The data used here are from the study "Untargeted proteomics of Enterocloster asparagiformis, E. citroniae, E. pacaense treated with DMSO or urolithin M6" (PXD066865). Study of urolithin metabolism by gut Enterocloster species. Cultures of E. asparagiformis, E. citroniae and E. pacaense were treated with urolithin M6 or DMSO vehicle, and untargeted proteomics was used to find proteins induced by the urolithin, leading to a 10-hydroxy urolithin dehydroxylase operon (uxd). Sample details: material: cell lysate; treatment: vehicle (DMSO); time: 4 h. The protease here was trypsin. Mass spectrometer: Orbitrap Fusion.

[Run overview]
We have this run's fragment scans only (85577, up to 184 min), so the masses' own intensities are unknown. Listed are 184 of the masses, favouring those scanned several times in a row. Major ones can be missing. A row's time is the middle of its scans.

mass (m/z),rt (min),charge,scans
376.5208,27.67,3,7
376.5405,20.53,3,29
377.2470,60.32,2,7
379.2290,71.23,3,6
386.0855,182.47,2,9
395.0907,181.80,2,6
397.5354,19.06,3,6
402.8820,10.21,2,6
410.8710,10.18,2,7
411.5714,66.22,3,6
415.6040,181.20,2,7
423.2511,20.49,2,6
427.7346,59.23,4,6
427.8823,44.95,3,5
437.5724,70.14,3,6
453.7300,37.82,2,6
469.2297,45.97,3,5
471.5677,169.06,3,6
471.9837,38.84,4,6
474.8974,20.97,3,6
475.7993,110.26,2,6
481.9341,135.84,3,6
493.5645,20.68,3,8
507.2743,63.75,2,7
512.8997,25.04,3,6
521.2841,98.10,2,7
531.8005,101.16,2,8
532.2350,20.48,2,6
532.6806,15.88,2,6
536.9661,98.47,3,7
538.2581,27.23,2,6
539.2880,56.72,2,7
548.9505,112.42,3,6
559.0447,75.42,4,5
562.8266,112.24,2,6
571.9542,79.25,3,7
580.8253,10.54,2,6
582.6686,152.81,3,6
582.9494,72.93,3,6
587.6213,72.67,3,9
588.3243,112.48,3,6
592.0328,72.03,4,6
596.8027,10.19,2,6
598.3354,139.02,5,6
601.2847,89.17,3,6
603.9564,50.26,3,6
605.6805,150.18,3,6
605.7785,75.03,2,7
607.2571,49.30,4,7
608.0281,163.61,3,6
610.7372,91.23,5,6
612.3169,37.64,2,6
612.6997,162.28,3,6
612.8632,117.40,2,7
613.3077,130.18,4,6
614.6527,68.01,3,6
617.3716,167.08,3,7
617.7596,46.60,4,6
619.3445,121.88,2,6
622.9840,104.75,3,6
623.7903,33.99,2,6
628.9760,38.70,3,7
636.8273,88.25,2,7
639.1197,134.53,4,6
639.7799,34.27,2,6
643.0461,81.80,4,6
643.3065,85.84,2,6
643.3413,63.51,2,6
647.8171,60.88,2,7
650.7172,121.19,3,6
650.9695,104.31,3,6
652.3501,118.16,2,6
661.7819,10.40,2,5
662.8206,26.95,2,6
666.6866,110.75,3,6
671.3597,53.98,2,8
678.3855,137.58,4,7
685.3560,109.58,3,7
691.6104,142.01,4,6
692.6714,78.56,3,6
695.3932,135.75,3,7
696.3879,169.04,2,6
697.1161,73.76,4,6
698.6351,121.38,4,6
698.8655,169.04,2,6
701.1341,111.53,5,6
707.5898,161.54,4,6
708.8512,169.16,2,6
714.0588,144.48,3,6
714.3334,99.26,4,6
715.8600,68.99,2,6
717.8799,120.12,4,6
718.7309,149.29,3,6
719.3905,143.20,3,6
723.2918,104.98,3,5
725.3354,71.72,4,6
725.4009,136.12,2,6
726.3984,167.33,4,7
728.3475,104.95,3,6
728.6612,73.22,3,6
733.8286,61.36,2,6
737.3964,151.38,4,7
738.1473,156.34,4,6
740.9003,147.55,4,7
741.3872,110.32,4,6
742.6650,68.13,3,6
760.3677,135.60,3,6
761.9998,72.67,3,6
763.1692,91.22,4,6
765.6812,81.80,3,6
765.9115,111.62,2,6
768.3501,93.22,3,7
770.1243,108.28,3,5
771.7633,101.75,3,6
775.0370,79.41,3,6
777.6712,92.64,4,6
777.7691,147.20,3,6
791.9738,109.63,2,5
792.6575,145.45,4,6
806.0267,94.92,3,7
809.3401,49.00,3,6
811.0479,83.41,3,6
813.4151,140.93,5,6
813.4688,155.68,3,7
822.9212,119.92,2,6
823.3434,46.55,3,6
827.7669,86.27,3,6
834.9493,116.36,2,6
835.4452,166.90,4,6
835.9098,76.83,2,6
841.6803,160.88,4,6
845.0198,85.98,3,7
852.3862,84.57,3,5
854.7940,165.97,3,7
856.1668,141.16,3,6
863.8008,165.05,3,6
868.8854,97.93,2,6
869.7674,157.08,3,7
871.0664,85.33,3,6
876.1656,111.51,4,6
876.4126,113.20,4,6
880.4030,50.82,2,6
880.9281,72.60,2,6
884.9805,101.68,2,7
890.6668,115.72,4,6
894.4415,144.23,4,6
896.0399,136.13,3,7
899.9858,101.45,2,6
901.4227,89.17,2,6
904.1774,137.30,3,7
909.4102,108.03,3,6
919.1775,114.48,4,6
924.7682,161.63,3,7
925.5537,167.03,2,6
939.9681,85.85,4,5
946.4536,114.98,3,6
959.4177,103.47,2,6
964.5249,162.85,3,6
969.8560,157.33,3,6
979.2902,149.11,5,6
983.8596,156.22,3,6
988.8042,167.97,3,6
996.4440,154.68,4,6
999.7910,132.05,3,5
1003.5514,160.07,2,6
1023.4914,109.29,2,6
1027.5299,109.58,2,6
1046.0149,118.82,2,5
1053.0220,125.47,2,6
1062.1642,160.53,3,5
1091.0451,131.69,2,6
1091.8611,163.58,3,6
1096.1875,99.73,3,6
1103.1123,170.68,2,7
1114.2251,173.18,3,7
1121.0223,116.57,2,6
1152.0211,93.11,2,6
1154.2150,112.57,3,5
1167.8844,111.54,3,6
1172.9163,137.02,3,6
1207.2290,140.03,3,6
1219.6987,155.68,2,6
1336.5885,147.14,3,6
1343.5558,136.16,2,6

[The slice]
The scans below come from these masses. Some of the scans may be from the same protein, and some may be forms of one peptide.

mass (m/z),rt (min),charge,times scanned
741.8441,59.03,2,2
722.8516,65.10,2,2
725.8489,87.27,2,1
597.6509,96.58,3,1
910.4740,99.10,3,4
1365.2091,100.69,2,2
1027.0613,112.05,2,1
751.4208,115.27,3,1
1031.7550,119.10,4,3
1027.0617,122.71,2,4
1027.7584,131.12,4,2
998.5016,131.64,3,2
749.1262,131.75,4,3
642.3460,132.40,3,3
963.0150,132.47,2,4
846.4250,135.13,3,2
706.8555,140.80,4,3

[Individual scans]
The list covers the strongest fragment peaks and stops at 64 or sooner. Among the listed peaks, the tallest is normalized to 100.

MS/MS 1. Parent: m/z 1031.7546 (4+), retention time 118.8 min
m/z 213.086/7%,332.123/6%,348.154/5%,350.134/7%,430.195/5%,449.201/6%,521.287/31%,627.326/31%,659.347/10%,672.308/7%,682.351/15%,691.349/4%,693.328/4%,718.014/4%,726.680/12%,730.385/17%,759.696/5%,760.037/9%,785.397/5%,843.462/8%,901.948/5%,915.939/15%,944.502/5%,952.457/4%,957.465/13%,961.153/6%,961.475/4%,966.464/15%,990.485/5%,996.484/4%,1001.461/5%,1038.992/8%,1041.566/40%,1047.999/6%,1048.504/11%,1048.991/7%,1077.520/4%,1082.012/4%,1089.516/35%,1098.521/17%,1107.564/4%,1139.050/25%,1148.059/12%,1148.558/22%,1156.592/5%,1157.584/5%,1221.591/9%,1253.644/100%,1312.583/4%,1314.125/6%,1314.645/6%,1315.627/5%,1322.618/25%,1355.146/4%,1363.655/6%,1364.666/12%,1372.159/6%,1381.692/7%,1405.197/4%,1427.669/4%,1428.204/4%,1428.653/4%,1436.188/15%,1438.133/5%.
Labelled peaks: 659.347 (y7), 730.385 (y8 +A), 843.462 (y9 +L), 944.502 (y10 +T), 1041.566 (y11 +P), 521.287 (y11^2+), 1156.592 (y12 +D), 1253.644 (y13 +P), 627.326 (y13^2+), 1381.692 (y14 +Q), 691.349 (y14^2+), 1427.669 (y27^2+), 672.308 (b6), 785.397 (b7 +I), 1001.461 (b9 +TD), 1157.584 (b10 +R), 915.939 (b16^2+), 966.464 (b17^2+ +T), 1047.999 (b18^2+ +Y), 1098.521 (b19^2+ +T), 1148.059 (b20^2+ +V), 1221.591 (b21^2+ +F), 1322.618 (b23^2+ +SD), 1372.159 (b24^2+ +V), 1436.188 (b25^2+ +Q), 1364.666 (y14-NH3), 682.351 (y14-H2O^2+), 957.465 (b17-H2O^2+), 1038.992 (b18-H2O^2+), 1089.516 (b19-H2O^2+), 1139.050 (b20-H2O^2+), 1314.125 (b23-NH3^2+), 1363.655 (b24-NH3^2+), 213.086 (int PD), 332.123 (int FSD-H2O), 350.134 (int FSD), 430.195 (int SDVQ), 449.201 (int VFSD), 1048.504 (b18^2+ isotope), 1148.558 (b20^2+ isotope)
Possible peptides:
1) NGYTHVITDRLNEM(ox)GLTYTVFSDVQPDPTLANAQAGAK: near certain, 99%
Protein: a variant or close relative of Aldehyde-alcohol dehydrogenase (adhE, A0ABV1D561, Enterocloster hominis)

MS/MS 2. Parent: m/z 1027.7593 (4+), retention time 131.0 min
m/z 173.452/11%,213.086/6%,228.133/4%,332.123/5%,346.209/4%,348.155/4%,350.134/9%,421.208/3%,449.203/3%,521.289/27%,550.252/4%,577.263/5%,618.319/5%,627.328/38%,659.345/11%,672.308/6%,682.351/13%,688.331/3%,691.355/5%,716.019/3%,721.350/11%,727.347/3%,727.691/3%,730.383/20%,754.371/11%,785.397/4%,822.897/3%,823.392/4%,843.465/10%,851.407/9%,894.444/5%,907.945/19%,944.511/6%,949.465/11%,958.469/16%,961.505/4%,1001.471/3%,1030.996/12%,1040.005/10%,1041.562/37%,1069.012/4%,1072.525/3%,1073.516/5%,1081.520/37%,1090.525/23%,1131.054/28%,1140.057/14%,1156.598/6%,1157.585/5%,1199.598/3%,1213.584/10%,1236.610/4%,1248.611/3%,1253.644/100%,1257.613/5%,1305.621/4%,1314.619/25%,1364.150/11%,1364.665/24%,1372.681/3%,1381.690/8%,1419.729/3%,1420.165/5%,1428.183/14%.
Relative to scan 1, the neutral mass is about 15.98 Da lighter. Recurring here: scan 1's y10, y11, y11^2+, y12, y13, y13^2+, y14 and y14^2+. Shifted by that mass, divided by the ion's charge: scan 1's b16^2+ to 907.945, b17^2+ to 958.469, b18^2+ to 1040.005, b19^2+ to 1090.525, b20^2+ to 1140.057.
Labelled peaks: 346.209 (y4), 659.345 (y7 +NAQ), 730.383 (y8 +A), 843.465 (y9 +L), 944.511 (y10 +T), 1041.562 (y11 +P), 521.289 (y11^2+), 1156.598 (y12 +D), 1253.644 (y13 +P), 627.328 (y13^2+), 1381.690 (y14 +Q), 691.355 (y14^2+), 672.308 (b6), 785.397 (b7 +I), 1001.471 (b9 +TD), 1157.585 (b10 +R), 822.897 (b14^2+), 851.407 (b15^2+ +G), 907.945 (b16^2+ +L), 958.469 (b17^2+ +T), 1040.005 (b18^2+ +Y), 1090.525 (b19^2+ +T), 727.347 (b19^3+), 1140.057 (b20^2+ +V), 1213.584 (b21^2+ +F), 1314.619 (b23^2+ +SD), 1364.150 (b24^2+ +V), 1428.183 (b25^2+ +Q), 1236.610 (y13-NH3), 618.319 (y13-H2O^2+), 1364.665 (y14-NH3), 682.351 (y14-H2O^2+), 949.465 (b17-H2O^2+), 1030.996 (b18-H2O^2+), 1081.520 (b19-H2O^2+), 1131.054 (b20-H2O^2+), 1248.611 (b22-NH3^2+), 1305.621 (b23-H2O^2+), 213.086 (int PD), 228.133 (int LN), 332.123 (int FSD-H2O), 350.134 (int FSD), 449.203 (int VFSD), 823.392 (b14^2+ isotope)
Possible peptides:
1) NGYTHVITDRLNEMGLTYTVFSDVQPDPTLANAQAGAK: near certain, 99%
Protein: a variant or close relative of Aldehyde-alcohol dehydrogenase (adhE, A0ABV1D561, Enterocloster hominis)

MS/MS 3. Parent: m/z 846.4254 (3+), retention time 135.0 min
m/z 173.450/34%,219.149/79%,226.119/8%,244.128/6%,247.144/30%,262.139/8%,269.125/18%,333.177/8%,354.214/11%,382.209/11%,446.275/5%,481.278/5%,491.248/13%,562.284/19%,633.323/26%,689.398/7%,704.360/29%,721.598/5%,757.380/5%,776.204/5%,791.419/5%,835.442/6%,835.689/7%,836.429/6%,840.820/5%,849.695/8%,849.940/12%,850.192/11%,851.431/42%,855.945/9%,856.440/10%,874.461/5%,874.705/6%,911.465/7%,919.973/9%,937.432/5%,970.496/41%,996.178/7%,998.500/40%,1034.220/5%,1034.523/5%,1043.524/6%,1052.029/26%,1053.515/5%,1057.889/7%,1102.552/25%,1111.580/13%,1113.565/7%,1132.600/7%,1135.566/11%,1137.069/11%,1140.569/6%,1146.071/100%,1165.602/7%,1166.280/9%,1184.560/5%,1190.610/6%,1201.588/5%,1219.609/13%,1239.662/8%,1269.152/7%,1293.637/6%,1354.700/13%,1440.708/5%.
Labelled peaks: 262.139 (y2 +DK), 333.177 (y3 +A), 491.248 (y5 +SA), 562.284 (y6 +A), 633.323 (y7 +A), 704.360 (y8 +A), 851.431 (y9 +F), 998.500 (y10 +F), 1111.580 (y11 +I), 1239.662 (y12 +K), 1354.700 (y13 +D), 791.419 (y15^2+ +QV), 855.945 (y16^2+ +E), 919.973 (y17^2+ +Q), 970.496 (y18^2+ +T), 1052.029 (y19^2+ +Y), 1102.552 (y20^2+ +T), 1146.071 (y21^2+ +S), 1219.609 (y22^2+ +F), 247.144 (b2 +VF), 244.128 (y2-H2O), 911.465 (y17-NH3^2+), 1043.524 (y19-NH3^2+), 1137.069 (y21-H2O^2+), 219.149 (a2), 856.440 (y16^2+ isotope)
Possible peptides:
1) VFSTYTQEQVDKIFFAAASAADK: near certain, 99%
Protein: a variant or close relative of Aldehyde-alcohol dehydrogenase (adhE, A0ABV1D561, Enterocloster hominis)

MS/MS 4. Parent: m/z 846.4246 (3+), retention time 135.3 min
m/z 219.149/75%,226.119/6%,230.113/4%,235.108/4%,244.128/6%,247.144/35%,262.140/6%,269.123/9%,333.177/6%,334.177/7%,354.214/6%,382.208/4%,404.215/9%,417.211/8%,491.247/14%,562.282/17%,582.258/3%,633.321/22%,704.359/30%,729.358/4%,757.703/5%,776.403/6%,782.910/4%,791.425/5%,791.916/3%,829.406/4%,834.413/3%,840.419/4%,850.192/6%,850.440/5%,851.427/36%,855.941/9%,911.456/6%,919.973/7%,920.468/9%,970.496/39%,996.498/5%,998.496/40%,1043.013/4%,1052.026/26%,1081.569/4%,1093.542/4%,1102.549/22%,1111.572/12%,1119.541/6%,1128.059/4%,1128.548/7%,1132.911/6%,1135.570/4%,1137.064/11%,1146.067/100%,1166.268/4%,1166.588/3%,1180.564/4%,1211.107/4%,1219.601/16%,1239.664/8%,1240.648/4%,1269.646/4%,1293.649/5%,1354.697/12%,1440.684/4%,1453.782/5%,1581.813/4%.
Same precursor as scan 3 and at about the same time. Shared peaks include scan 3's y15^2+, y16^2+, y17^2+, y18^2+, y19^2+, y20^2+, y21^2+ and y22^2+.
Labelled peaks: 262.140 (y2 +DK), 333.177 (y3 +A), 404.215 (y4 +A), 491.247 (y5 +S), 562.282 (y6 +A), 633.321 (y7 +A), 704.359 (y8 +A), 851.427 (y9 +F), 998.496 (y10 +F), 1111.572 (y11 +I), 1354.697 (y13 +DK), 1453.782 (y14 +V), 791.425 (y15^2+ +Q), 855.941 (y16^2+ +E), 919.973 (y17^2+ +Q), 970.496 (y18^2+ +T), 1052.026 (y19^2+ +Y), 1102.549 (y20^2+ +T), 1146.067 (y21^2+ +S), 1219.601 (y22^2+ +F), 247.144 (b2 +VF), 334.177 (b3 +S), 244.128 (y2-H2O), 782.910 (y15-NH3^2+), 911.456 (y17-NH3^2+), 1043.013 (y19-H2O^2+), 1093.542 (y20-H2O^2+), 1137.064 (y21-H2O^2+), 417.211 (b4-H2O), 219.149 (a2), 840.419 (p-H2O^3+), 230.113 (int TQ), 235.108 (int FS), 920.468 (y17^2+ isotope)
Possible peptides:
1) VFSTYTQEQVDKIFFAAASAADK: near certain, 99%
Protein: a variant or close relative of Aldehyde-alcohol dehydrogenase (adhE, A0ABV1D561, Enterocloster hominis)

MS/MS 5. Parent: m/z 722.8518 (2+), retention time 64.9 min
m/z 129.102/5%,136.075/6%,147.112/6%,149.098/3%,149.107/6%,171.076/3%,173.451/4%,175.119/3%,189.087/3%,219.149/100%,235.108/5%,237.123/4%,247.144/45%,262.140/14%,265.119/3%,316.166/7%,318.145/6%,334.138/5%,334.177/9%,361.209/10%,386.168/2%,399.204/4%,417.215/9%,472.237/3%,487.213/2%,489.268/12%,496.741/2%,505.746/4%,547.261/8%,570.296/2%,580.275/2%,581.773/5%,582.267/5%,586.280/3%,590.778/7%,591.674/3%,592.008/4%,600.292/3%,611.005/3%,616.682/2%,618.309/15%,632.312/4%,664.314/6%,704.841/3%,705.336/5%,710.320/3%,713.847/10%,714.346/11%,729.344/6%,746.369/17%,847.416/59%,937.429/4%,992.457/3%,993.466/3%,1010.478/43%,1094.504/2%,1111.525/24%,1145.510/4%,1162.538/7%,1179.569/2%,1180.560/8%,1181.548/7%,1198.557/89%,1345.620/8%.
Compared with scan 4, the neutral mass is about 1092.56 Da lighter. The peaks in common include scan 4's b2, b3 and y2. Moved by the same mass, divided by the ion's charge: that scan's y14 to 361.209 (y3 here), y19^2+ to 505.746 (y8^2+ here).
Labelled peaks: 147.112 (y1 +K), 262.140 (y2 +D), 361.209 (y3 +V), 489.268 (y4 +Q), 618.309 (y5 +E), 746.369 (y6 +Q), 847.416 (y7 +T), 1010.478 (y8 +Y), 505.746 (y8^2+), 1111.525 (y9 +T), 1198.557 (y10 +S), 1345.620 (y11 +F), 247.144 (b2 +VF), 334.177 (b3 +S), 129.102 (y1-H2O), 472.237 (y4-NH3), 600.292 (y5-H2O), 729.344 (y6-NH3), 496.741 (y8-H2O^2+), 1094.504 (y9-NH3), 547.261 (y9-H2O^2+), 590.778 (y10-H2O^2+), 664.314 (y11-H2O^2+), 316.166 (b3-H2O), 417.215 (b4-H2O), 580.275 (b5-H2O), 219.149 (a2), 713.847 (p-H2O^2+), 171.076 (int ST-H2O), 189.087 (int ST), 235.108 (int FS), 237.123 (int TY-CO), 265.119 (int TY), 386.168 (int QEQ), 487.213 (int TQEQ), 136.075 (immonium Y), 714.346 (p-H2O^2+ isotope)
Possible peptides:
1) VFSTYTQEQVDK: near certain, 99%
Protein: a variant or close relative of Aldehyde-alcohol dehydrogenase (adhE, A0ABV1D561, Enterocloster hominis)

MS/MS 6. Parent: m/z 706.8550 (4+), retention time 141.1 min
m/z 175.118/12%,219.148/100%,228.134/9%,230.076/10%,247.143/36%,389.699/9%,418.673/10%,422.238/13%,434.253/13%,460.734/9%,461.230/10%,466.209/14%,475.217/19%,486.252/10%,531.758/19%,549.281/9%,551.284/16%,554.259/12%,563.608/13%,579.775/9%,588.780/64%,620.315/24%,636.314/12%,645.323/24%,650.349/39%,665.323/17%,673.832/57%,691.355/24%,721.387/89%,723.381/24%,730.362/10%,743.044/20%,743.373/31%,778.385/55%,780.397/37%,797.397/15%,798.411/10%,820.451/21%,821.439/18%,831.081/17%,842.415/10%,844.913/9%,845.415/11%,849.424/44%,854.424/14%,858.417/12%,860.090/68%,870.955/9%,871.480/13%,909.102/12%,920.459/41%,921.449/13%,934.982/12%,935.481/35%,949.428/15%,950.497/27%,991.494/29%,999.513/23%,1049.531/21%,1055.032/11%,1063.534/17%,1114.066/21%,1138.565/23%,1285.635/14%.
Compared with scan 3, the neutral mass is about 287.14 Da heavier. Shared peaks include that scan's b2. Shifted by that mass: that scan's y2 to 549.281 (y4 here), y3 to 620.315 (y5 here), y5 to 778.385 (y7 here), y6 to 849.424 (y8 here), y7 to 920.459 (y9 here).
Labelled peaks: 175.118 (y1 +R), 434.253 (y3 +KM), 549.281 (y4 +D), 620.315 (y5 +A), 691.355 (y6 +A), 778.385 (y7 +S), 389.699 (y7^2+), 849.424 (y8 +A), 920.459 (y9 +A), 460.734 (y9^2+), 991.494 (y10 +A), 1138.565 (y11 +F), 1285.635 (y12 +F), 870.955 (y16^2+), 934.982 (y17^2+ +Q), 999.513 (y18^2+ +E), 1063.534 (y19^2+ +Q), 1114.066 (y20^2+ +T), 743.044 (y20^3+), 797.397 (y21^3+ +Y), 831.081 (y22^3+ +T), 860.090 (y23^3+ +S), 645.323 (y23^4+), 247.143 (b2 +VF), 1055.032 (y19-NH3^2+), 219.148 (a2), 228.134 (int QV), 743.373 (y20^3+ isotope)
Possible peptides:
1) VFSTYTQEQVDKIFFAAASAADKMR: near certain, 99%
Protein: a variant or close relative of Aldehyde-alcohol dehydrogenase (adhE, A0ABV1D561, Enterocloster hominis)

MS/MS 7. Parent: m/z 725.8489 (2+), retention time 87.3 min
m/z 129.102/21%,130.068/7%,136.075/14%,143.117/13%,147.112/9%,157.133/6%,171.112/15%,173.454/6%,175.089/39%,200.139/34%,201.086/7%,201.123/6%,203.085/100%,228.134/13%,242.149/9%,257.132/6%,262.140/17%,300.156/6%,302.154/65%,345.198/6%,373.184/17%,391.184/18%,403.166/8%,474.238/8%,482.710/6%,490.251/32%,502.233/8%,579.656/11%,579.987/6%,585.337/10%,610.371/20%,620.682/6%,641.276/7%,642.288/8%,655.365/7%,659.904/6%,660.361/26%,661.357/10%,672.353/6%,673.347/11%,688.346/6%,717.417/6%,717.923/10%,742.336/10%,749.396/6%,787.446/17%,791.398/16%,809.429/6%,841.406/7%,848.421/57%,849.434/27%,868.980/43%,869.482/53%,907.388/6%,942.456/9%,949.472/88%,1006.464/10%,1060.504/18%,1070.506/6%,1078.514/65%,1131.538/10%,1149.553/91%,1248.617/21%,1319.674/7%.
Labelled peaks: 147.112 (y1 +K), 262.140 (y2 +D), 391.184 (y3 +E), 490.251 (y4 +V), 660.361 (y6 +GI), 791.398 (y7 +M), 848.421 (y8 +G), 949.472 (y9 +T), 1078.514 (y10 +E), 1149.553 (y11 +A), 1248.617 (y12 +V), 1319.674 (y13 +A), 203.085 (b2 +MA), 302.154 (b3 +V), 373.184 (b4 +A), 502.233 (b5 +E), 1060.504 (b11), 129.102 (y1-H2O), 1131.538 (y11-H2O), 642.288 (b7-H2O), 175.089 (a2), 345.198 (a4), 474.238 (a5), 143.117 (int AV-CO), 171.112 (int AV), 201.086 (int AE), 242.149 (int AVA), 300.156 (int VAE)
Possible peptides:
1) MAVAETGMGIVEDK: near certain, 99%
Protein: a variant or close relative of Aldehyde-alcohol dehydrogenase (adhE, A0ABV1D561, Enterocloster hominis)

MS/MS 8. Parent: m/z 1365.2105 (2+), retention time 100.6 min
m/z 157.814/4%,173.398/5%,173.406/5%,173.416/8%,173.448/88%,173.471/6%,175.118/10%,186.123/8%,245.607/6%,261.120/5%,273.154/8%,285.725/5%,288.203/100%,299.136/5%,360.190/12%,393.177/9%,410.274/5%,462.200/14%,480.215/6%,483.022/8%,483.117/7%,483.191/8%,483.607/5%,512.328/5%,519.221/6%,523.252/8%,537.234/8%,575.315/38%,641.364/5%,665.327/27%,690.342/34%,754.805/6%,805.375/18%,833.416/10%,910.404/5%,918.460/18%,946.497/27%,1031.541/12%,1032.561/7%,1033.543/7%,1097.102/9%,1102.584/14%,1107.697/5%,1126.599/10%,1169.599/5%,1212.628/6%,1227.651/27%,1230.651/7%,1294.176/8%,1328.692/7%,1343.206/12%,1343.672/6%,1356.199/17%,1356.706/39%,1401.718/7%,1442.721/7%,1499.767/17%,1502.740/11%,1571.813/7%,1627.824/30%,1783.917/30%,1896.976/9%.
Labelled peaks: 175.118 (y1 +R), 288.203 (y2 +I), 575.315 (y5 +TAD), 690.342 (y6 +D), 805.375 (y7 +D), 918.460 (y8 +I), 1031.541 (y9 +I), 1227.651 (y11 +PV), 1328.692 (y12 +T), 1442.721 (y13 +N), 1499.767 (y14 +G), 1627.824 (y16 +GA), 1783.917 (y18 +GV), 1896.976 (y19 +L), 1097.102 (y22^2+ +KPA), 1212.628 (y25^2+ +SSG), 1294.176 (y26^2+ +Y), 393.177 (b4), 480.215 (b5 +S), 537.234 (b6 +G), 665.327 (b7 +K), 833.416 (b9 +PA), 946.497 (b10 +L), 1102.584 (b12 +GV), 1230.651 (b14 +GA), 1401.718 (b16 +GN), 1502.740 (b17 +T), 462.200 (b5-H2O), 519.221 (b6-H2O), 1356.199 (p-H2O^2+), 1356.706 (p-NH3^2+), 186.123 (int GK), 273.154 (int SGK), 360.190 (int SSGK), 410.274 (int KPAL)
Possible peptides:
1) AAYSSGKPALGVGAGNTPVIIDDTADIR: near certain, 99%
Protein: a variant or close relative of Aldehyde-alcohol dehydrogenase (adhE, A0ABV1D561, Enterocloster hominis)

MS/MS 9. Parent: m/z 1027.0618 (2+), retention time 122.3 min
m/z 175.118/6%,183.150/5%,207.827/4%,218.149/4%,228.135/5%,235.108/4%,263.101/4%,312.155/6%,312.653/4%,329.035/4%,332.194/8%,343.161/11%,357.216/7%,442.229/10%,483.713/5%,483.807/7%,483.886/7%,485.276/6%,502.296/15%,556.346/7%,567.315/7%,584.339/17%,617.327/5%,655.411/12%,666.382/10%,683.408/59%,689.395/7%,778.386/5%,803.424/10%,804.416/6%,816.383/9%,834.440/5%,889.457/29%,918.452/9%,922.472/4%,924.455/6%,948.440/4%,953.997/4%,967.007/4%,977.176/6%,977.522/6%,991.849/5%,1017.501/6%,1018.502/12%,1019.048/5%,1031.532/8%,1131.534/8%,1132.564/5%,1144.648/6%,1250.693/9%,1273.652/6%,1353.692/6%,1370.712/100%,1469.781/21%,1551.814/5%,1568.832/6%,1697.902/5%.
Labelled peaks: 218.149 (y2 +AK), 332.194 (y3 +N), 502.296 (y5 +GL), 617.327 (y6 +D), 803.424 (y8 +SV), 918.452 (y9 +D), 1031.532 (y10 +I), 1273.652 (y12 +EI), 1370.712 (y13 +P), 1469.781 (y14 +V), 1568.832 (y15 +V), 357.216 (b3 +KID), 485.276 (b4 +Q), 584.339 (b5 +V), 683.408 (b6 +V), 1250.693 (b11), 1551.814 (b14 +SVD), 953.997 (b18^2+), 1353.692 (y13-NH3), 567.315 (b5-NH3), 666.382 (b6-NH3), 556.346 (a5), 655.411 (a6), 228.135 (int QV), 343.161 (int DQV), 442.229 (int DQVV)
Possible peptides:
1) KIDQVVPEIIDSVDGLNAK: near certain, 99%
Protein: a variant or close relative of Aldehyde-alcohol dehydrogenase (adhE, A0ABV1D561, Enterocloster hominis)

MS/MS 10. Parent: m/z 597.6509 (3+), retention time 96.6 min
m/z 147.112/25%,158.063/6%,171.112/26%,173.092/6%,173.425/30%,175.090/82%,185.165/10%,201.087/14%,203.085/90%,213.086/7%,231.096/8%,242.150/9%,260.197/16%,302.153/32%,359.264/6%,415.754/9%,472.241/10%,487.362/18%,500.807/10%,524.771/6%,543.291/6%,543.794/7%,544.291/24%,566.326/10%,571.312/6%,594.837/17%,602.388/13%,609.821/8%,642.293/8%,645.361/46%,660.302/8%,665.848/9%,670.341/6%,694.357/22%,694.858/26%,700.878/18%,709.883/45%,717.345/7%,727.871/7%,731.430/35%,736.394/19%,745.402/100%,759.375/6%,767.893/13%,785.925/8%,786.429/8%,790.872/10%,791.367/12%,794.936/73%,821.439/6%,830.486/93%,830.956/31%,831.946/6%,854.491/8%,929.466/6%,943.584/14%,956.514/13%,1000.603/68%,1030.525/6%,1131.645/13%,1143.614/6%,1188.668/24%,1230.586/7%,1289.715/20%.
Against scan 7, this peptide measures about 340.25 Da heavier. The peaks in common include that scan's b2, b3 and y1. Moved by the same mass: scan 7's y2 to 602.388 (y5 here), y3 to 731.430 (y6 here), y6 to 1000.603 (y9 here), y7 to 1131.645 (y10 here), y8 to 1188.668 (y11 here).
Labelled peaks: 147.112 (y1 +K), 260.197 (y2 +I), 359.264 (y3 +V), 487.362 (y4 +K), 602.388 (y5 +D), 731.430 (y6 +E), 415.754 (y7^2+ +V), 943.584 (y8 +I), 1000.603 (y9 +G), 500.807 (y9^2+), 1131.645 (y10 +M), 566.326 (y10^2+), 1188.668 (y11 +G), 594.837 (y11^2+), 1289.715 (y12 +T), 645.361 (y12^2+), 709.883 (y13^2+ +E), 745.402 (y14^2+ +A), 794.936 (y15^2+ +V), 203.085 (b2 +MA), 302.153 (b3 +V), 660.302 (b7), 700.878 (y13-H2O^2+), 736.394 (y14-H2O^2+), 785.925 (y15-H2O^2+), 786.429 (y15-NH3^2+), 642.293 (b7-H2O), 175.090 (a2), 171.112 (int AV), 173.092 (int AE-CO), 201.087 (int AE), 213.086 (int ET-H2O), 231.096 (int ET), 242.150 (int AVA), 472.241 (int VEDK)
Possible peptides:
1) MAVAETGMGIVEDKVIK: near certain, 99%
Protein: a variant or close relative of Aldehyde-alcohol dehydrogenase (adhE, A0ABV1D561, Enterocloster hominis)

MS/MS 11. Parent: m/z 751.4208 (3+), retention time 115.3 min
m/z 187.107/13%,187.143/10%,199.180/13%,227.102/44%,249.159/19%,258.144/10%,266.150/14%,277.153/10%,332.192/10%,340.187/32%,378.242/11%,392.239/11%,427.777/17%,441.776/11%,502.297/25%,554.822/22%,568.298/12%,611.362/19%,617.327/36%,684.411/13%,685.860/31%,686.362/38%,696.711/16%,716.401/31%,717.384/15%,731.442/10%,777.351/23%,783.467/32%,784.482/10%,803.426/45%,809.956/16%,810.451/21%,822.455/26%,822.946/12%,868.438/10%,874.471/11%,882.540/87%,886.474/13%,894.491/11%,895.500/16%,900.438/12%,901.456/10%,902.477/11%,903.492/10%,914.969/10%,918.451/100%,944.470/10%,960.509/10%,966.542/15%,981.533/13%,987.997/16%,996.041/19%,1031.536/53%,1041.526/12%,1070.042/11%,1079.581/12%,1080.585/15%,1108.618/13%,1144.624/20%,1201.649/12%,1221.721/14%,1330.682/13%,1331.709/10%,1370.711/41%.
Compared with scan 9, the neutral mass is about 199.13 Da heavier. Shared peaks include scan 9's y3, y5, y6, y8, y9, y10 and y13. Shifted by that mass: scan 9's b4 to 684.411 (b6 here), b5 to 783.467 (b7 here), b6 to 882.540 (b8 here).
Labelled peaks: 332.192 (y3 +NAK), 502.297 (y5 +GL), 617.327 (y6 +D), 716.401 (y7 +V), 803.426 (y8 +S), 918.451 (y9 +D), 1031.536 (y10 +I), 1144.624 (y11 +I), 1370.711 (y13 +PE), 685.860 (y13^2+), 684.411 (b6), 783.467 (b7 +V), 392.239 (b7^2+), 882.540 (b8 +V), 441.776 (b8^2+), 554.822 (b10^2+ +PE), 1221.721 (b11 +I), 611.362 (b11^2+), 900.438 (y9-H2O), 809.956 (b15-NH3^2+), 187.107 (int SV), 227.102 (int PE), 340.187 (int PEI), 568.298 (int PEIID), 686.362 (y13^2+ isotope), 810.451 (b15-NH3^2+ isotope)
Possible peptides:
1) AKKIDQVVPEIIDSVDGLNAK: near certain, 99%
Protein: a variant or close relative of Aldehyde-alcohol dehydrogenase (adhE, A0ABV1D561, Enterocloster hominis)

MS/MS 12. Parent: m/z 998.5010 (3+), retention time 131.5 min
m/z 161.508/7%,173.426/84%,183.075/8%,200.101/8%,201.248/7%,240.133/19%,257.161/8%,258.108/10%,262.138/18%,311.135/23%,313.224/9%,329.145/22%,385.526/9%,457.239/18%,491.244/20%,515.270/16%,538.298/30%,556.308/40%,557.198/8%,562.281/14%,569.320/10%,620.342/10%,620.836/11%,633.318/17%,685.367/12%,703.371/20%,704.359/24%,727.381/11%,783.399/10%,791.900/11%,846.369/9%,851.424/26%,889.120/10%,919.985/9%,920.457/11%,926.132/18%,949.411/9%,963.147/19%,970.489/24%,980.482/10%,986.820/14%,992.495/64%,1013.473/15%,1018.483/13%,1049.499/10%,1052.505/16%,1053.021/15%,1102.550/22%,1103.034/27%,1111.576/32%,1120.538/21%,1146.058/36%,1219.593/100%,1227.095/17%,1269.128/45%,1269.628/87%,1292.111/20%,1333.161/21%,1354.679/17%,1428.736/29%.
Against scan 3, the neutral mass is about 456.23 Da heavier. Shared peaks include that scan's y7, y8, y9, y11, y18^2+, y20^2+, y21^2+ and y22^2+. Moved by the same mass: scan 3's b2 to 703.371 (b6 here).
Labelled peaks: 262.138 (y2 +DK), 491.244 (y5 +SAA), 562.281 (y6 +A), 633.318 (y7 +A), 704.359 (y8 +A), 851.424 (y9 +F), 1111.576 (y11 +IF), 620.342 (y12^2+ +K), 727.381 (y14^2+ +VD), 970.489 (y18^2+), 1102.550 (y20^2+ +TY), 1146.058 (y21^2+ +S), 1219.593 (y22^2+ +F), 1269.128 (y23^2+ +V), 889.120 (y24^3+ +K), 329.145 (b3 +EAQ), 457.239 (b4 +K), 556.308 (b5 +V), 703.371 (b6 +F), 980.482 (y10-H2O), 183.075 (b2-H2O), 311.135 (b3-H2O), 538.298 (b5-H2O), 685.367 (b6-H2O), 992.495 (p-H2O^3+), 200.101 (int AQ), 257.161 (int QK), 258.108 (int QE), 1269.628 (y23^2+ isotope)
Possible peptides:
1) EAQKVFSTYTQEQVDKIFFAAASAADK: near certain, 99%
Protein: a variant or close relative of Aldehyde-alcohol dehydrogenase (adhE, A0ABV1D561, Enterocloster hominis)

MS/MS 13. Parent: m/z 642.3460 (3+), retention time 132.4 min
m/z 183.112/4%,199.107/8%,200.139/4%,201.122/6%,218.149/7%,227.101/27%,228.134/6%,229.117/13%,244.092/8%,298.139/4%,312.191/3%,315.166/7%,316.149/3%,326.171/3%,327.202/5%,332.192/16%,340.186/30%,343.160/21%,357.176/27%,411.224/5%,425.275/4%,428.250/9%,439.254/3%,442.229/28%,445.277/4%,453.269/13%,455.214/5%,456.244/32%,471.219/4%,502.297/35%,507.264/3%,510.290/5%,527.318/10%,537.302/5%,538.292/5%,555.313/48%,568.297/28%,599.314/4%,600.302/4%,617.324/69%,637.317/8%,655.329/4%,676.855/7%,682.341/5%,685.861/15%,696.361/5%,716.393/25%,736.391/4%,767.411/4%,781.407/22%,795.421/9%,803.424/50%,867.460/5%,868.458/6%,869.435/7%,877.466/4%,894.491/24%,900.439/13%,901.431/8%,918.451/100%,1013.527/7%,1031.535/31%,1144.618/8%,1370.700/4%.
Against scan 9, the neutral mass is about 128.09 Da lighter. Shared peaks include that scan's y2, y3, y5, y6, y8, y9 and y10. Shifted by that mass: that scan's b3 to 229.117 (b2 here), b4 to 357.176 (b3 here), b5 to 456.244 (b4 here), b6 to 555.313 (b5 here).
Labelled peaks: 218.149 (y2 +AK), 332.192 (y3 +N), 445.277 (y4 +L), 502.297 (y5 +G), 617.324 (y6 +D), 716.393 (y7 +V), 803.424 (y8 +S), 918.451 (y9 +D), 1031.535 (y10 +I), 1144.618 (y11 +I), 685.861 (y13^2+ +PE), 229.117 (b2 +ID), 357.176 (b3 +Q), 456.244 (b4 +V), 555.313 (b5 +V), 781.407 (b7 +PE), 894.491 (b8 +I), 200.139 (y2-H2O), 315.166 (y3-NH3), 428.250 (y4-NH3), 599.314 (y6-H2O), 600.302 (y6-NH3), 900.439 (y9-H2O), 901.431 (y9-NH3), 1013.527 (y10-H2O), 507.264 (y10-H2O^2+), 676.855 (y13-H2O^2+), 537.302 (b5-H2O), 877.466 (b8-NH3), 201.122 (a2), 527.318 (a5), 199.107 (int PE-CO), 227.101 (int PE), 228.134 (int QV), 244.092 (int DQ), 298.139 (int IDS-H2O), 316.149 (int IDS), 326.171 (int VPE), 327.202 (int QVV), 340.186 (int PEI), 343.160 (int DQV), 439.254 (int VPEI), 442.229 (int DQVV), 453.269 (int PEII), 568.297 (int PEIID), 655.329 (int PEIIDS)
Possible peptides:
1) IDQVVPEIIDSVDGLNAK: near certain, 99%
Protein: a variant or close relative of Aldehyde-alcohol dehydrogenase (adhE, A0ABV1D561, Enterocloster hominis)

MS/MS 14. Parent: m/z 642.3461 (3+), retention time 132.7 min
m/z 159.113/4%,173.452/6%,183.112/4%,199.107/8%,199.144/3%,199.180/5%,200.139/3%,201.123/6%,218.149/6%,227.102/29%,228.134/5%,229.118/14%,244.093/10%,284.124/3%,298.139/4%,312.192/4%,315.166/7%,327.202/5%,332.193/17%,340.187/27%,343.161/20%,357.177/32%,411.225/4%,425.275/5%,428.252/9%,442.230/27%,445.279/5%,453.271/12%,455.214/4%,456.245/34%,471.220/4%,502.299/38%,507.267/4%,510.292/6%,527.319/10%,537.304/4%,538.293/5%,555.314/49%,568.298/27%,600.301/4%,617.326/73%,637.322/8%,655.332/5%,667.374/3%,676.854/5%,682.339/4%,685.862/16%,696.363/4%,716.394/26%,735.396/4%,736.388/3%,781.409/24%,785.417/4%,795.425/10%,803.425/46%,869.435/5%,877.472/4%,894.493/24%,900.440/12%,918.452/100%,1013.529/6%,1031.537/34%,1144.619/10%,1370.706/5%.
The same precursor as scan 13 and at about the same time. Recurring here: scan 13's y5, y6, y7, y8, y9, y10, y11 and y13^2+.
Labelled peaks: 218.149 (y2 +AK), 332.193 (y3 +N), 445.279 (y4 +L), 502.299 (y5 +G), 617.326 (y6 +D), 716.394 (y7 +V), 803.425 (y8 +S), 918.452 (y9 +D), 1031.537 (y10 +I), 1144.619 (y11 +I), 1370.706 (y13 +PE), 685.862 (y13^2+), 735.396 (y14^2+ +V), 229.118 (b2 +ID), 357.177 (b3 +Q), 456.245 (b4 +V), 555.314 (b5 +V), 781.409 (b7 +PE), 894.493 (b8 +I), 200.139 (y2-H2O), 315.166 (y3-NH3), 428.252 (y4-NH3), 600.301 (y6-NH3), 785.417 (y8-H2O), 900.440 (y9-H2O), 1013.529 (y10-H2O), 507.267 (y10-H2O^2+), 676.854 (y13-H2O^2+), 537.304 (b5-H2O), 877.472 (b8-NH3), 201.123 (a2), 527.319 (a5), 199.107 (int PE-CO), 199.144 (int VV), 227.102 (int PE), 228.134 (int QV), 244.093 (int DQ), 327.202 (int QVV), 340.187 (int PEI), 343.161 (int DQV), 442.230 (int DQVV), 453.271 (int PEII), 568.298 (int PEIID), 655.332 (int PEIIDS)
Possible peptides:
1) IDQVVPEIIDSVDGLNAK: near certain, 99%
Protein: a variant or close relative of Aldehyde-alcohol dehydrogenase (adhE, A0ABV1D561, Enterocloster hominis)

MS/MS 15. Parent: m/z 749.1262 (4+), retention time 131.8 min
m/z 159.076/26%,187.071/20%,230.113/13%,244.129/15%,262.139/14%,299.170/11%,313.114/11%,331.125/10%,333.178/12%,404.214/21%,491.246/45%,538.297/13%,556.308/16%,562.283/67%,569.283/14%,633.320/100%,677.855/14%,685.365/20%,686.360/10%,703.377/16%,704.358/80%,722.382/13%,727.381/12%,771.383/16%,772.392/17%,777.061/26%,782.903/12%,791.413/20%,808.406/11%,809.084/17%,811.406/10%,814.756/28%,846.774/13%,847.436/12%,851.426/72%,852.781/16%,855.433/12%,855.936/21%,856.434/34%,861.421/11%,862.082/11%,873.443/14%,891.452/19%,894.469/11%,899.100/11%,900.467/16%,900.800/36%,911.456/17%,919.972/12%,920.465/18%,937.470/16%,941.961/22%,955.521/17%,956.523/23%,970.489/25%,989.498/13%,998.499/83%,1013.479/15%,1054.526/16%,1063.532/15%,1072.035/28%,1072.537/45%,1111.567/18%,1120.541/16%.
The same neutral mass as scan 12, in a different charge state and at about the same time. The peaks in common include scan 12's y5, y6, y7, y8, y9, y11, y14^2+ and y18^2+.
Labelled peaks: 262.139 (y2 +DK), 333.178 (y3 +A), 404.214 (y4 +A), 491.246 (y5 +S), 562.283 (y6 +A), 633.320 (y7 +A), 704.358 (y8 +A), 851.426 (y9 +F), 998.499 (y10 +F), 1111.567 (y11 +I), 677.855 (y13^2+ +DK), 727.381 (y14^2+ +V), 791.413 (y15^2+ +Q), 855.936 (y16^2+ +E), 919.972 (y17^2+ +Q), 970.489 (y18^2+ +T), 556.308 (b5), 703.377 (b6 +F), 891.452 (b8 +ST), 1054.526 (b9 +Y), 941.961 (b16^2+), 1072.035 (b18^2+ +IF), 811.406 (b21^3+ +FAA), 911.456 (b25^3+), 244.129 (y2-H2O), 782.903 (y15-NH3^2+), 847.436 (y16-NH3^2+), 538.297 (b5-H2O), 685.365 (b6-H2O), 686.360 (b6-NH3), 772.392 (b7-H2O), 873.443 (b8-H2O), 569.283 (b10-H2O^2+), 989.498 (b17-H2O^2+), 1063.532 (b18-NH3^2+), 159.076 (int AS), 187.071 (int AD), 230.113 (int TQ), 856.434 (y16^2+ isotope), 1072.537 (b18^2+ isotope)
Possible peptides:
1) EAQKVFSTYTQEQVDKIFFAAASAADK: near certain, 99%
Protein: a variant or close relative of Aldehyde-alcohol dehydrogenase (adhE, A0ABV1D561, Enterocloster hominis)

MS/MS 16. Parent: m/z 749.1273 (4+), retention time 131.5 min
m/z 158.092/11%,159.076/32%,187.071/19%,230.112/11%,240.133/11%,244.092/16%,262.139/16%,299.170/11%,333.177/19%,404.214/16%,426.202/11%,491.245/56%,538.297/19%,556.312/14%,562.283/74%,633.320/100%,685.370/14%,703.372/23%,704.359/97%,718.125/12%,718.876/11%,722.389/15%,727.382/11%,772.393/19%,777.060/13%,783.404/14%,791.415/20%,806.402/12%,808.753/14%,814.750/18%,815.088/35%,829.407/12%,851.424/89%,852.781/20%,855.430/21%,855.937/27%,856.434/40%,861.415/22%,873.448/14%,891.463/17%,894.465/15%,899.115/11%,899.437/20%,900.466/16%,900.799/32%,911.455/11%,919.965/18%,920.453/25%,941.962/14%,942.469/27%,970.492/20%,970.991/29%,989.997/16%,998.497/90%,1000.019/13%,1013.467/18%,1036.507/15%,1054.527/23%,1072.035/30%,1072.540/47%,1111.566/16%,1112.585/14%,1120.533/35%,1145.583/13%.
The same neutral mass as scan 12, in a different charge state and at about the same time. The peaks in common include that scan's y5, y6, y7, y8, y9, y11, y14^2+ and y18^2+.
Labelled peaks: 262.139 (y2 +DK), 333.177 (y3 +A), 404.214 (y4 +A), 491.245 (y5 +S), 562.283 (y6 +A), 633.320 (y7 +A), 704.359 (y8 +A), 851.424 (y9 +F), 998.497 (y10 +F), 1111.566 (y11 +I), 727.382 (y14^2+ +VDK), 791.415 (y15^2+ +Q), 855.937 (y16^2+ +E), 919.965 (y17^2+ +Q), 970.492 (y18^2+ +T), 556.312 (b5), 703.372 (b6 +F), 891.463 (b8 +ST), 1054.527 (b9 +Y), 941.962 (b16^2+), 1072.035 (b18^2+ +IF), 1145.583 (b19^2+ +F), 911.455 (b25^3+), 718.876 (y14-NH3^2+), 538.297 (b5-H2O), 685.370 (b6-H2O), 772.393 (b7-H2O), 873.448 (b8-H2O), 1036.507 (b9-H2O), 989.997 (b17-NH3^2+), 159.076 (int AS), 187.071 (int AD), 230.112 (int TQ), 856.434 (y16^2+ isotope), 942.469 (b16^2+ isotope), 970.991 (y18^2+ isotope), 1072.540 (b18^2+ isotope)
Possible peptides:
1) EAQKVFSTYTQEQVDKIFFAAASAADK: near certain, 99%
Protein: a variant or close relative of Aldehyde-alcohol dehydrogenase (adhE, A0ABV1D561, Enterocloster hominis)

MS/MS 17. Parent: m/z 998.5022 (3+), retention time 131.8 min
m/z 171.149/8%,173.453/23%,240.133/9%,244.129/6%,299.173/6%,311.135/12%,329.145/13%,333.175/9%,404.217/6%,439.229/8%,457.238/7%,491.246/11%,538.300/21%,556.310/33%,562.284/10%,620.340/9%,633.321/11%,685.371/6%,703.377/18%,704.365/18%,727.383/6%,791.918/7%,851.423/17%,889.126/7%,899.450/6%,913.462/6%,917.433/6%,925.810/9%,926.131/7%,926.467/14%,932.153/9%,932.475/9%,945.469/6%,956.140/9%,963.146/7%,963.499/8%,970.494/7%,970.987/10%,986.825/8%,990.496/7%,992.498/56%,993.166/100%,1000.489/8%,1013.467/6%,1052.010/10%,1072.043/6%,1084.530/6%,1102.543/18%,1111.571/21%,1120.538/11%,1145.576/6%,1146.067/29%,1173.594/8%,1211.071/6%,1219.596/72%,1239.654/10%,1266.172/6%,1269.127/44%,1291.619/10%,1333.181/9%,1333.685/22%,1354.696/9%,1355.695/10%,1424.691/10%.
The same precursor as scan 12 and at about the same time. Recurring here: that scan's y12^2+, y14^2+, y18^2+, y20^2+, y21^2+, y22^2+, y23^2+ and y24^3+.
Labelled peaks: 333.175 (y3 +ADK), 404.217 (y4 +A), 491.246 (y5 +S), 562.284 (y6 +A), 633.321 (y7 +A), 704.365 (y8 +A), 851.423 (y9 +F), 1111.571 (y11 +IF), 1239.654 (y12 +K), 620.340 (y12^2+), 1354.696 (y13 +D), 727.383 (y14^2+ +V), 970.494 (y18^2+), 1052.010 (y19^2+ +Y), 1102.543 (y20^2+ +T), 1146.067 (y21^2+ +S), 1219.596 (y22^2+ +F), 1269.127 (y23^2+ +V), 1333.181 (y24^2+ +K), 889.126 (y24^3+), 329.145 (b3 +EAQ), 457.238 (b4 +K), 556.310 (b5 +V), 703.377 (b6 +F), 1072.043 (b18^2+), 1145.576 (b19^2+ +F), 244.129 (y2-H2O), 1211.071 (y22-NH3^2+), 311.135 (b3-H2O), 439.229 (b4-H2O), 538.300 (b5-H2O), 685.371 (b6-H2O), 992.498 (p-H2O^3+), 970.987 (y18^2+ isotope), 1333.685 (y24^2+ isotope), 1355.695 (y13 isotope)
Possible peptides:
1) EAQKVFSTYTQEQVDKIFFAAASAADK: near certain, 99%
Protein: a variant or close relative of Aldehyde-alcohol dehydrogenase (adhE, A0ABV1D561, Enterocloster hominis)

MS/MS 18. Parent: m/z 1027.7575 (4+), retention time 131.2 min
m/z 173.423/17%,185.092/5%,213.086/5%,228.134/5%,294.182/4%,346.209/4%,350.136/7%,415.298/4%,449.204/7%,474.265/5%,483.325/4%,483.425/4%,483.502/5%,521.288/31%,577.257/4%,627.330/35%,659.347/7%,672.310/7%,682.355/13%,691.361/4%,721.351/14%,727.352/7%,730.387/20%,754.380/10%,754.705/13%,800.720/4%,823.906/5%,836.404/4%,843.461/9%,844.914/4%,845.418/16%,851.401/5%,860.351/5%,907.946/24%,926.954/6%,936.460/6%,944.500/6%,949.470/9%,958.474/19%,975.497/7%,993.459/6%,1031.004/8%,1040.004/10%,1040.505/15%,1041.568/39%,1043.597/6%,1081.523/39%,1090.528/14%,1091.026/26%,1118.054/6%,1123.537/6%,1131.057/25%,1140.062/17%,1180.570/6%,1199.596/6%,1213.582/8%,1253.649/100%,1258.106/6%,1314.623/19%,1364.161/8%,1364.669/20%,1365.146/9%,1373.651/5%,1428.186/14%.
Same precursor as scan 2 and at about the same time. Shared peaks include scan 2's y7, y8, y9, y11, y11^2+, y13, y13^2+ and y14^2+.
Labelled peaks: 346.209 (y4), 474.265 (y5 +Q), 659.347 (y7 +NA), 730.387 (y8 +A), 843.461 (y9 +L), 1041.568 (y11 +PT), 521.288 (y11^2+), 1253.649 (y13 +PD), 627.330 (y13^2+), 691.361 (y14^2+ +Q), 672.310 (b6), 851.401 (b15^2+), 907.946 (b16^2+ +L), 958.474 (b17^2+ +T), 1040.004 (b18^2+ +Y), 1090.528 (b19^2+ +T), 727.352 (b19^3+), 1140.062 (b20^2+ +V), 1213.582 (b21^2+ +F), 1314.623 (b23^2+ +SD), 1364.161 (b24^2+ +V), 1428.186 (b25^2+ +Q), 1364.669 (y14-NH3), 682.355 (y14-H2O^2+), 949.470 (b17-H2O^2+), 1031.004 (b18-H2O^2+), 1081.523 (b19-H2O^2+), 1131.057 (b20-H2O^2+), 185.092 (int PD-CO), 213.086 (int PD), 228.134 (int LN), 350.136 (int FSD), 449.204 (int VFSD), 1040.505 (b18^2+ isotope), 1091.026 (b19^2+ isotope)
Possible peptides:
1) NGYTHVITDRLNEMGLTYTVFSDVQPDPTLANAQAGAK: very likely, 90%
Protein: a variant or close relative of Aldehyde-alcohol dehydrogenase (adhE, A0ABV1D561, Enterocloster hominis)

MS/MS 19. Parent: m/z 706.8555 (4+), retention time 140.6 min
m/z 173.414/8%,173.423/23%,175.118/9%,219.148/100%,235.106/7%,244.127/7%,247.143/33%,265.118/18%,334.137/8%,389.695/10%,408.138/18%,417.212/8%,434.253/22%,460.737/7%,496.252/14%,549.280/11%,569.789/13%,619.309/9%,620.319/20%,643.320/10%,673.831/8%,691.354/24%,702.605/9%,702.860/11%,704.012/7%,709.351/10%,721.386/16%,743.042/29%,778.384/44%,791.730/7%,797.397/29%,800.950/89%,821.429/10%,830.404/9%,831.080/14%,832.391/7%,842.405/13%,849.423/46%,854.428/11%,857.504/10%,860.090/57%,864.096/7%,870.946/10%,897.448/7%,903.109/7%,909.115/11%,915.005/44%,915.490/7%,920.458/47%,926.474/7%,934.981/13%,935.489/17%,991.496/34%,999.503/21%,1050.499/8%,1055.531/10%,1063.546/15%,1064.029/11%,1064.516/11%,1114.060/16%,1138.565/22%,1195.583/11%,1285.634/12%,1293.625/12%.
Same precursor as scan 6. The peaks in common include scan 6's y17^2+, y18^2+, y19^2+, y20^2+, y20^3+, y21^3+, y22^3+ and y23^3+.
Labelled peaks: 175.118 (y1 +R), 434.253 (y3 +KM), 549.280 (y4 +D), 620.319 (y5 +A), 691.354 (y6 +A), 778.384 (y7 +S), 389.695 (y7^2+), 849.423 (y8 +A), 920.458 (y9 +A), 460.737 (y9^2+), 991.496 (y10 +A), 496.252 (y10^2+), 1138.565 (y11 +F), 569.789 (y11^2+), 1285.634 (y12 +F), 643.320 (y12^2+), 821.429 (y15^2+ +DKI), 934.981 (y17^2+ +QV), 999.503 (y18^2+ +E), 1063.546 (y19^2+ +Q), 1114.060 (y20^2+ +T), 743.042 (y20^3+), 1195.583 (y21^2+ +Y), 797.397 (y21^3+), 831.080 (y22^3+ +T), 860.090 (y23^3+ +S), 909.115 (y24^3+ +F), 247.143 (b2 +VF), 832.391 (y8-NH3), 926.474 (y17-NH3^2+), 417.212 (b4-H2O), 219.148 (a2), 235.106 (int FS), 244.127 (int DK), 265.118 (int TY), 935.489 (y17^2+ isotope)
Possible peptides:
1) VFSTYTQEQVDKIFFAAASAADKMR: near certain, 99%
Protein: a variant or close relative of Aldehyde-alcohol dehydrogenase (adhE, A0ABV1D561, Enterocloster hominis)

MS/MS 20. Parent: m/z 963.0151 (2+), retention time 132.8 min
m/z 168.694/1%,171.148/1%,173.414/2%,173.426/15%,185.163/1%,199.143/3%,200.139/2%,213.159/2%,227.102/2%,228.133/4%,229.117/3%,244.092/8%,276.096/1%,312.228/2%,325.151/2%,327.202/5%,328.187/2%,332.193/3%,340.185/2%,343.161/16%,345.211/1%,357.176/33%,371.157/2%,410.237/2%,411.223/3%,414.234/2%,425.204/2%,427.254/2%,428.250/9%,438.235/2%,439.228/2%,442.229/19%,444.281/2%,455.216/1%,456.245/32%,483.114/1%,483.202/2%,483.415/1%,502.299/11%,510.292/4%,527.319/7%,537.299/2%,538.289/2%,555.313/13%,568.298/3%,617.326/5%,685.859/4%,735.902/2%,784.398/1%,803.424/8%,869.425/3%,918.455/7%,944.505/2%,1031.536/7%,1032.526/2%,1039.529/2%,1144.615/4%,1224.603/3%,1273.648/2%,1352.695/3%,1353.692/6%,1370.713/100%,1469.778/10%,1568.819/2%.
Same neutral mass as scan 13, at another charge and at about the same time. Shared peaks include scan 13's y3, y5, y6, y8, y9, y10, y11 and y13^2+.
Labelled peaks: 332.193 (y3 +NAK), 502.299 (y5 +GL), 617.326 (y6 +D), 803.424 (y8 +SV), 918.455 (y9 +D), 1031.536 (y10 +I), 1144.615 (y11 +I), 1273.648 (y12 +E), 1370.713 (y13 +P), 685.859 (y13^2+), 1469.778 (y14 +V), 229.117 (b2 +ID), 357.176 (b3 +Q), 456.245 (b4 +V), 555.313 (b5 +V), 200.139 (y2-H2O), 428.250 (y4-NH3), 1352.695 (y13-H2O), 1353.692 (y13-NH3), 438.235 (b4-H2O), 537.299 (b5-H2O), 538.289 (b5-NH3), 527.319 (a5), 171.148 (int VV-CO), 199.143 (int VV), 227.102 (int PE), 228.133 (int QV), 244.092 (int DQ), 327.202 (int QVV), 340.185 (int PEI), 343.161 (int DQV), 442.229 (int DQVV), 568.298 (int PEIID)
Possible peptides:
1) IDQVVPEIIDSVDGLNAK: near certain, 99%
Protein: a variant or close relative of Aldehyde-alcohol dehydrogenase (adhE, A0ABV1D561, Enterocloster hominis)

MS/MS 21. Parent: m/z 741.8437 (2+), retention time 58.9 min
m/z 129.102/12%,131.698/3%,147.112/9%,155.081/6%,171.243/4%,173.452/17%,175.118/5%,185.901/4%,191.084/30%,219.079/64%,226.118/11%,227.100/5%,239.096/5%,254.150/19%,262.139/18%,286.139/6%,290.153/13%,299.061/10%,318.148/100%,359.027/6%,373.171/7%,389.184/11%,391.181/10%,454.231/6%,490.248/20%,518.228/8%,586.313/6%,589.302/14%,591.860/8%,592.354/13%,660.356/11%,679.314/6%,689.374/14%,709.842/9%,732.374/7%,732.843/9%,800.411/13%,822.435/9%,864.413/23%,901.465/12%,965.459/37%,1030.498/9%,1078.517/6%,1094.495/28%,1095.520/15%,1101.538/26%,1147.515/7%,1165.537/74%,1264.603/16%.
Relative to scan 7, this peptide measures about 31.99 Da heavier. The peaks in common include that scan's y1, y2, y3, y4 and y6.
Labelled peaks: 147.112 (y1 +K), 262.139 (y2 +D), 391.181 (y3 +E), 490.248 (y4 +V), 660.356 (y6 +GI), 864.413 (y8 +GM(ox)), 965.459 (y9 +T), 1094.495 (y10 +E), 1165.537 (y11 +A), 1264.603 (y12 +V), 219.079 (b2 +M(ox)A), 318.148 (b3 +V), 389.184 (b4 +A), 518.228 (b5 +E), 129.102 (y1-H2O), 373.171 (y3-H2O), 586.313 (y5-NH3), 800.411 (y8-CH4SO), 901.465 (y9-CH4SO), 1030.498 (y10-CH4SO), 1101.538 (y11-CH4SO), 1147.515 (y11-H2O), 155.081 (b2-CH4SO), 254.150 (b3-CH4SO), 454.231 (b5-CH4SO), 191.084 (a2), 290.153 (a3), 709.842 (p-CH4SO^2+), 732.843 (p-H2O^2+)
Possible peptides:
1) M(ox)AVAETGM(ox)GIVEDK: near certain, 99%
Protein: a variant or close relative of Aldehyde-alcohol dehydrogenase (adhE, A0ABV1D561, Enterocloster hominis)

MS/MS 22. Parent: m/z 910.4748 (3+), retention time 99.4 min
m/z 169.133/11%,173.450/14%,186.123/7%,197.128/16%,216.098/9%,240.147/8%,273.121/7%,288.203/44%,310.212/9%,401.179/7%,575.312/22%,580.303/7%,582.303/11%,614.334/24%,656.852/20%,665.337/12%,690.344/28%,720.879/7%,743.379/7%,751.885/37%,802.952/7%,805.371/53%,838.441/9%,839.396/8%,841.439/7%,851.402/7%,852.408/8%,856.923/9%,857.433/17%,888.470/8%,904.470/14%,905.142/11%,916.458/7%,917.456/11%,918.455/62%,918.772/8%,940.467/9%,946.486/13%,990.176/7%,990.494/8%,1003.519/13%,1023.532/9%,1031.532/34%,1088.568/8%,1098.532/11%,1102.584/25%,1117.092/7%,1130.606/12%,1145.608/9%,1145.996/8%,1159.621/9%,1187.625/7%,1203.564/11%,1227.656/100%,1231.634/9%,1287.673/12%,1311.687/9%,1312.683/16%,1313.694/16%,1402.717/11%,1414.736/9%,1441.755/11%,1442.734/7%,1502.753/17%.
Same neutral mass as scan 8, at another charge. Recurring here: scan 8's y2, y5, y6, y7, y8, y9, y11 and y13.
Labelled peaks: 288.203 (y2 +IR), 575.312 (y5 +TAD), 690.344 (y6 +D), 805.371 (y7 +D), 918.455 (y8 +I), 1031.532 (y9 +I), 1130.606 (y10 +V), 1227.656 (y11 +P), 614.334 (y11^2+), 1442.734 (y13 +NT), 665.337 (b7), 946.486 (b10 +PAL), 1003.519 (b11 +G), 1102.584 (b12 +V), 1159.621 (b13 +G), 580.303 (b13^2+), 1287.673 (b15 +AG), 1502.753 (b17 +NT), 751.885 (b17^2+), 1311.687 (y12-NH3), 1088.568 (y22-NH3^2+), 1117.092 (y23-NH3^2+), 743.379 (b17-NH3^2+), 841.439 (b19-NH3^2+), 904.470 (p-H2O^3+), 169.133 (int PV-CO), 186.123 (int GK), 197.128 (int PV), 216.098 (int NT), 273.121 (int GNT), 310.212 (int PVI)
Possible peptides:
1) AAYSSGKPALGVGAGNTPVIIDDTADIR: near certain, 99%
Protein: a variant or close relative of Aldehyde-alcohol dehydrogenase (adhE, A0ABV1D561, Enterocloster hominis)

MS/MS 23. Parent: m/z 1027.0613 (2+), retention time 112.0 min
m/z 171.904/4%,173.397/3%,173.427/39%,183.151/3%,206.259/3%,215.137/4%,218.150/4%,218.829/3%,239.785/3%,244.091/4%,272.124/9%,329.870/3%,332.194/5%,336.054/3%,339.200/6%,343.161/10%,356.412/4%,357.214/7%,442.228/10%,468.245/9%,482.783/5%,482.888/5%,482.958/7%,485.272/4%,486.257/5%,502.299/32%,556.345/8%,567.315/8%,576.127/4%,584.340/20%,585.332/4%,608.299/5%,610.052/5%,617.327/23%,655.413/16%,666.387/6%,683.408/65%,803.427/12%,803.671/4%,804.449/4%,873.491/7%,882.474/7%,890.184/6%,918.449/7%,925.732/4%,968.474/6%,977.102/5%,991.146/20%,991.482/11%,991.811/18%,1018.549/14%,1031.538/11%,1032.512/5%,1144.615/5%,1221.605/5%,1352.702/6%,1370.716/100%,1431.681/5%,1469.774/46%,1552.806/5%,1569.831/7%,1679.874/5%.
Same precursor as scan 9, but 10 min earlier. Recurring here: that scan's y3, y5, y6, y8, y9, y10, y13 and y14.
Labelled peaks: 218.150 (y2 +AK), 332.194 (y3 +N), 502.299 (y5 +GL), 617.327 (y6 +D), 803.427 (y8 +SV), 918.449 (y9 +D), 1031.538 (y10 +I), 1144.615 (y11 +I), 1370.716 (y13 +PE), 1469.774 (y14 +V), 357.214 (b3 +KID), 485.272 (b4 +Q), 584.340 (b5 +V), 683.408 (b6 +V), 1352.702 (y13-H2O), 1679.874 (y16-NH3), 339.200 (b3-H2O), 468.245 (b4-NH3), 567.315 (b5-NH3), 666.387 (b6-NH3), 556.345 (a5), 655.413 (a6), 1018.549 (p-NH3^2+), 244.091 (int DQ), 272.124 (int VDG), 343.161 (int DQV), 442.228 (int DQVV)
Possible peptides:
1) KIDQVVPEIIDSVDGLNAK: near certain, 99%
Protein: a variant or close relative of Aldehyde-alcohol dehydrogenase (adhE, A0ABV1D561, Enterocloster hominis)

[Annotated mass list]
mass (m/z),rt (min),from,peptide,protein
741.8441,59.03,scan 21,M(ox)AVAETGM(ox)GIVEDK,a variant or close relative of adhE
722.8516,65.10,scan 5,VFSTYTQEQVDK,a variant or close relative of adhE
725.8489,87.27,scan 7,MAVAETGMGIVEDK,a variant or close relative of adhE
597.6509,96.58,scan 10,MAVAETGMGIVEDKVIK,a variant or close relative of adhE
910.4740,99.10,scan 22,AAYSSGKPALGVGAGNTPVIIDDTADIR,a variant or close relative of adhE
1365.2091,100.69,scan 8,AAYSSGKPALGVGAGNTPVIIDDTADIR,a variant or close relative of adhE
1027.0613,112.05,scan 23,KIDQVVPEIIDSVDGLNAK,a variant or close relative of adhE
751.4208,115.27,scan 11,AKKIDQVVPEIIDSVDGLNAK,a variant or close relative of adhE
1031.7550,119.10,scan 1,NGYTHVITDRLNEM(ox)GLTYTVFSDVQPDPTLANAQAGAK,a variant or close relative of adhE
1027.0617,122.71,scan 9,KIDQVVPEIIDSVDGLNAK,a variant or close relative of adhE
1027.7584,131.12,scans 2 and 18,NGYTHVITDRLNEMGLTYTVFSDVQPDPTLANAQAGAK,a variant or close relative of adhE
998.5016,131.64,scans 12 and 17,EAQKVFSTYTQEQVDKIFFAAASAADK,a variant or close relative of adhE
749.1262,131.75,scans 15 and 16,EAQKVFSTYTQEQVDKIFFAAASAADK,a variant or close relative of adhE
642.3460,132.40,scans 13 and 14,IDQVVPEIIDSVDGLNAK,a variant or close relative of adhE
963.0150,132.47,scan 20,IDQVVPEIIDSVDGLNAK,a variant or close relative of adhE
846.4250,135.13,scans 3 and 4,VFSTYTQEQVDKIFFAAASAADK,a variant or close relative of adhE
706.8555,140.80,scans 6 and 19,VFSTYTQEQVDKIFFAAASAADKMR,a variant or close relative of adhE

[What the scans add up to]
- Scans 1, 2, 3, 4, 5, 6, 7, 8, 9, 10, 11, 12, 13, 14, 15, 16, 17, 18, 19, 20, 21, 22 and 23: 11 peptides of Aldehyde-alcohol dehydrogenase (adhE, A0ABV1D561, Enterocloster hominis) or of its close relatives.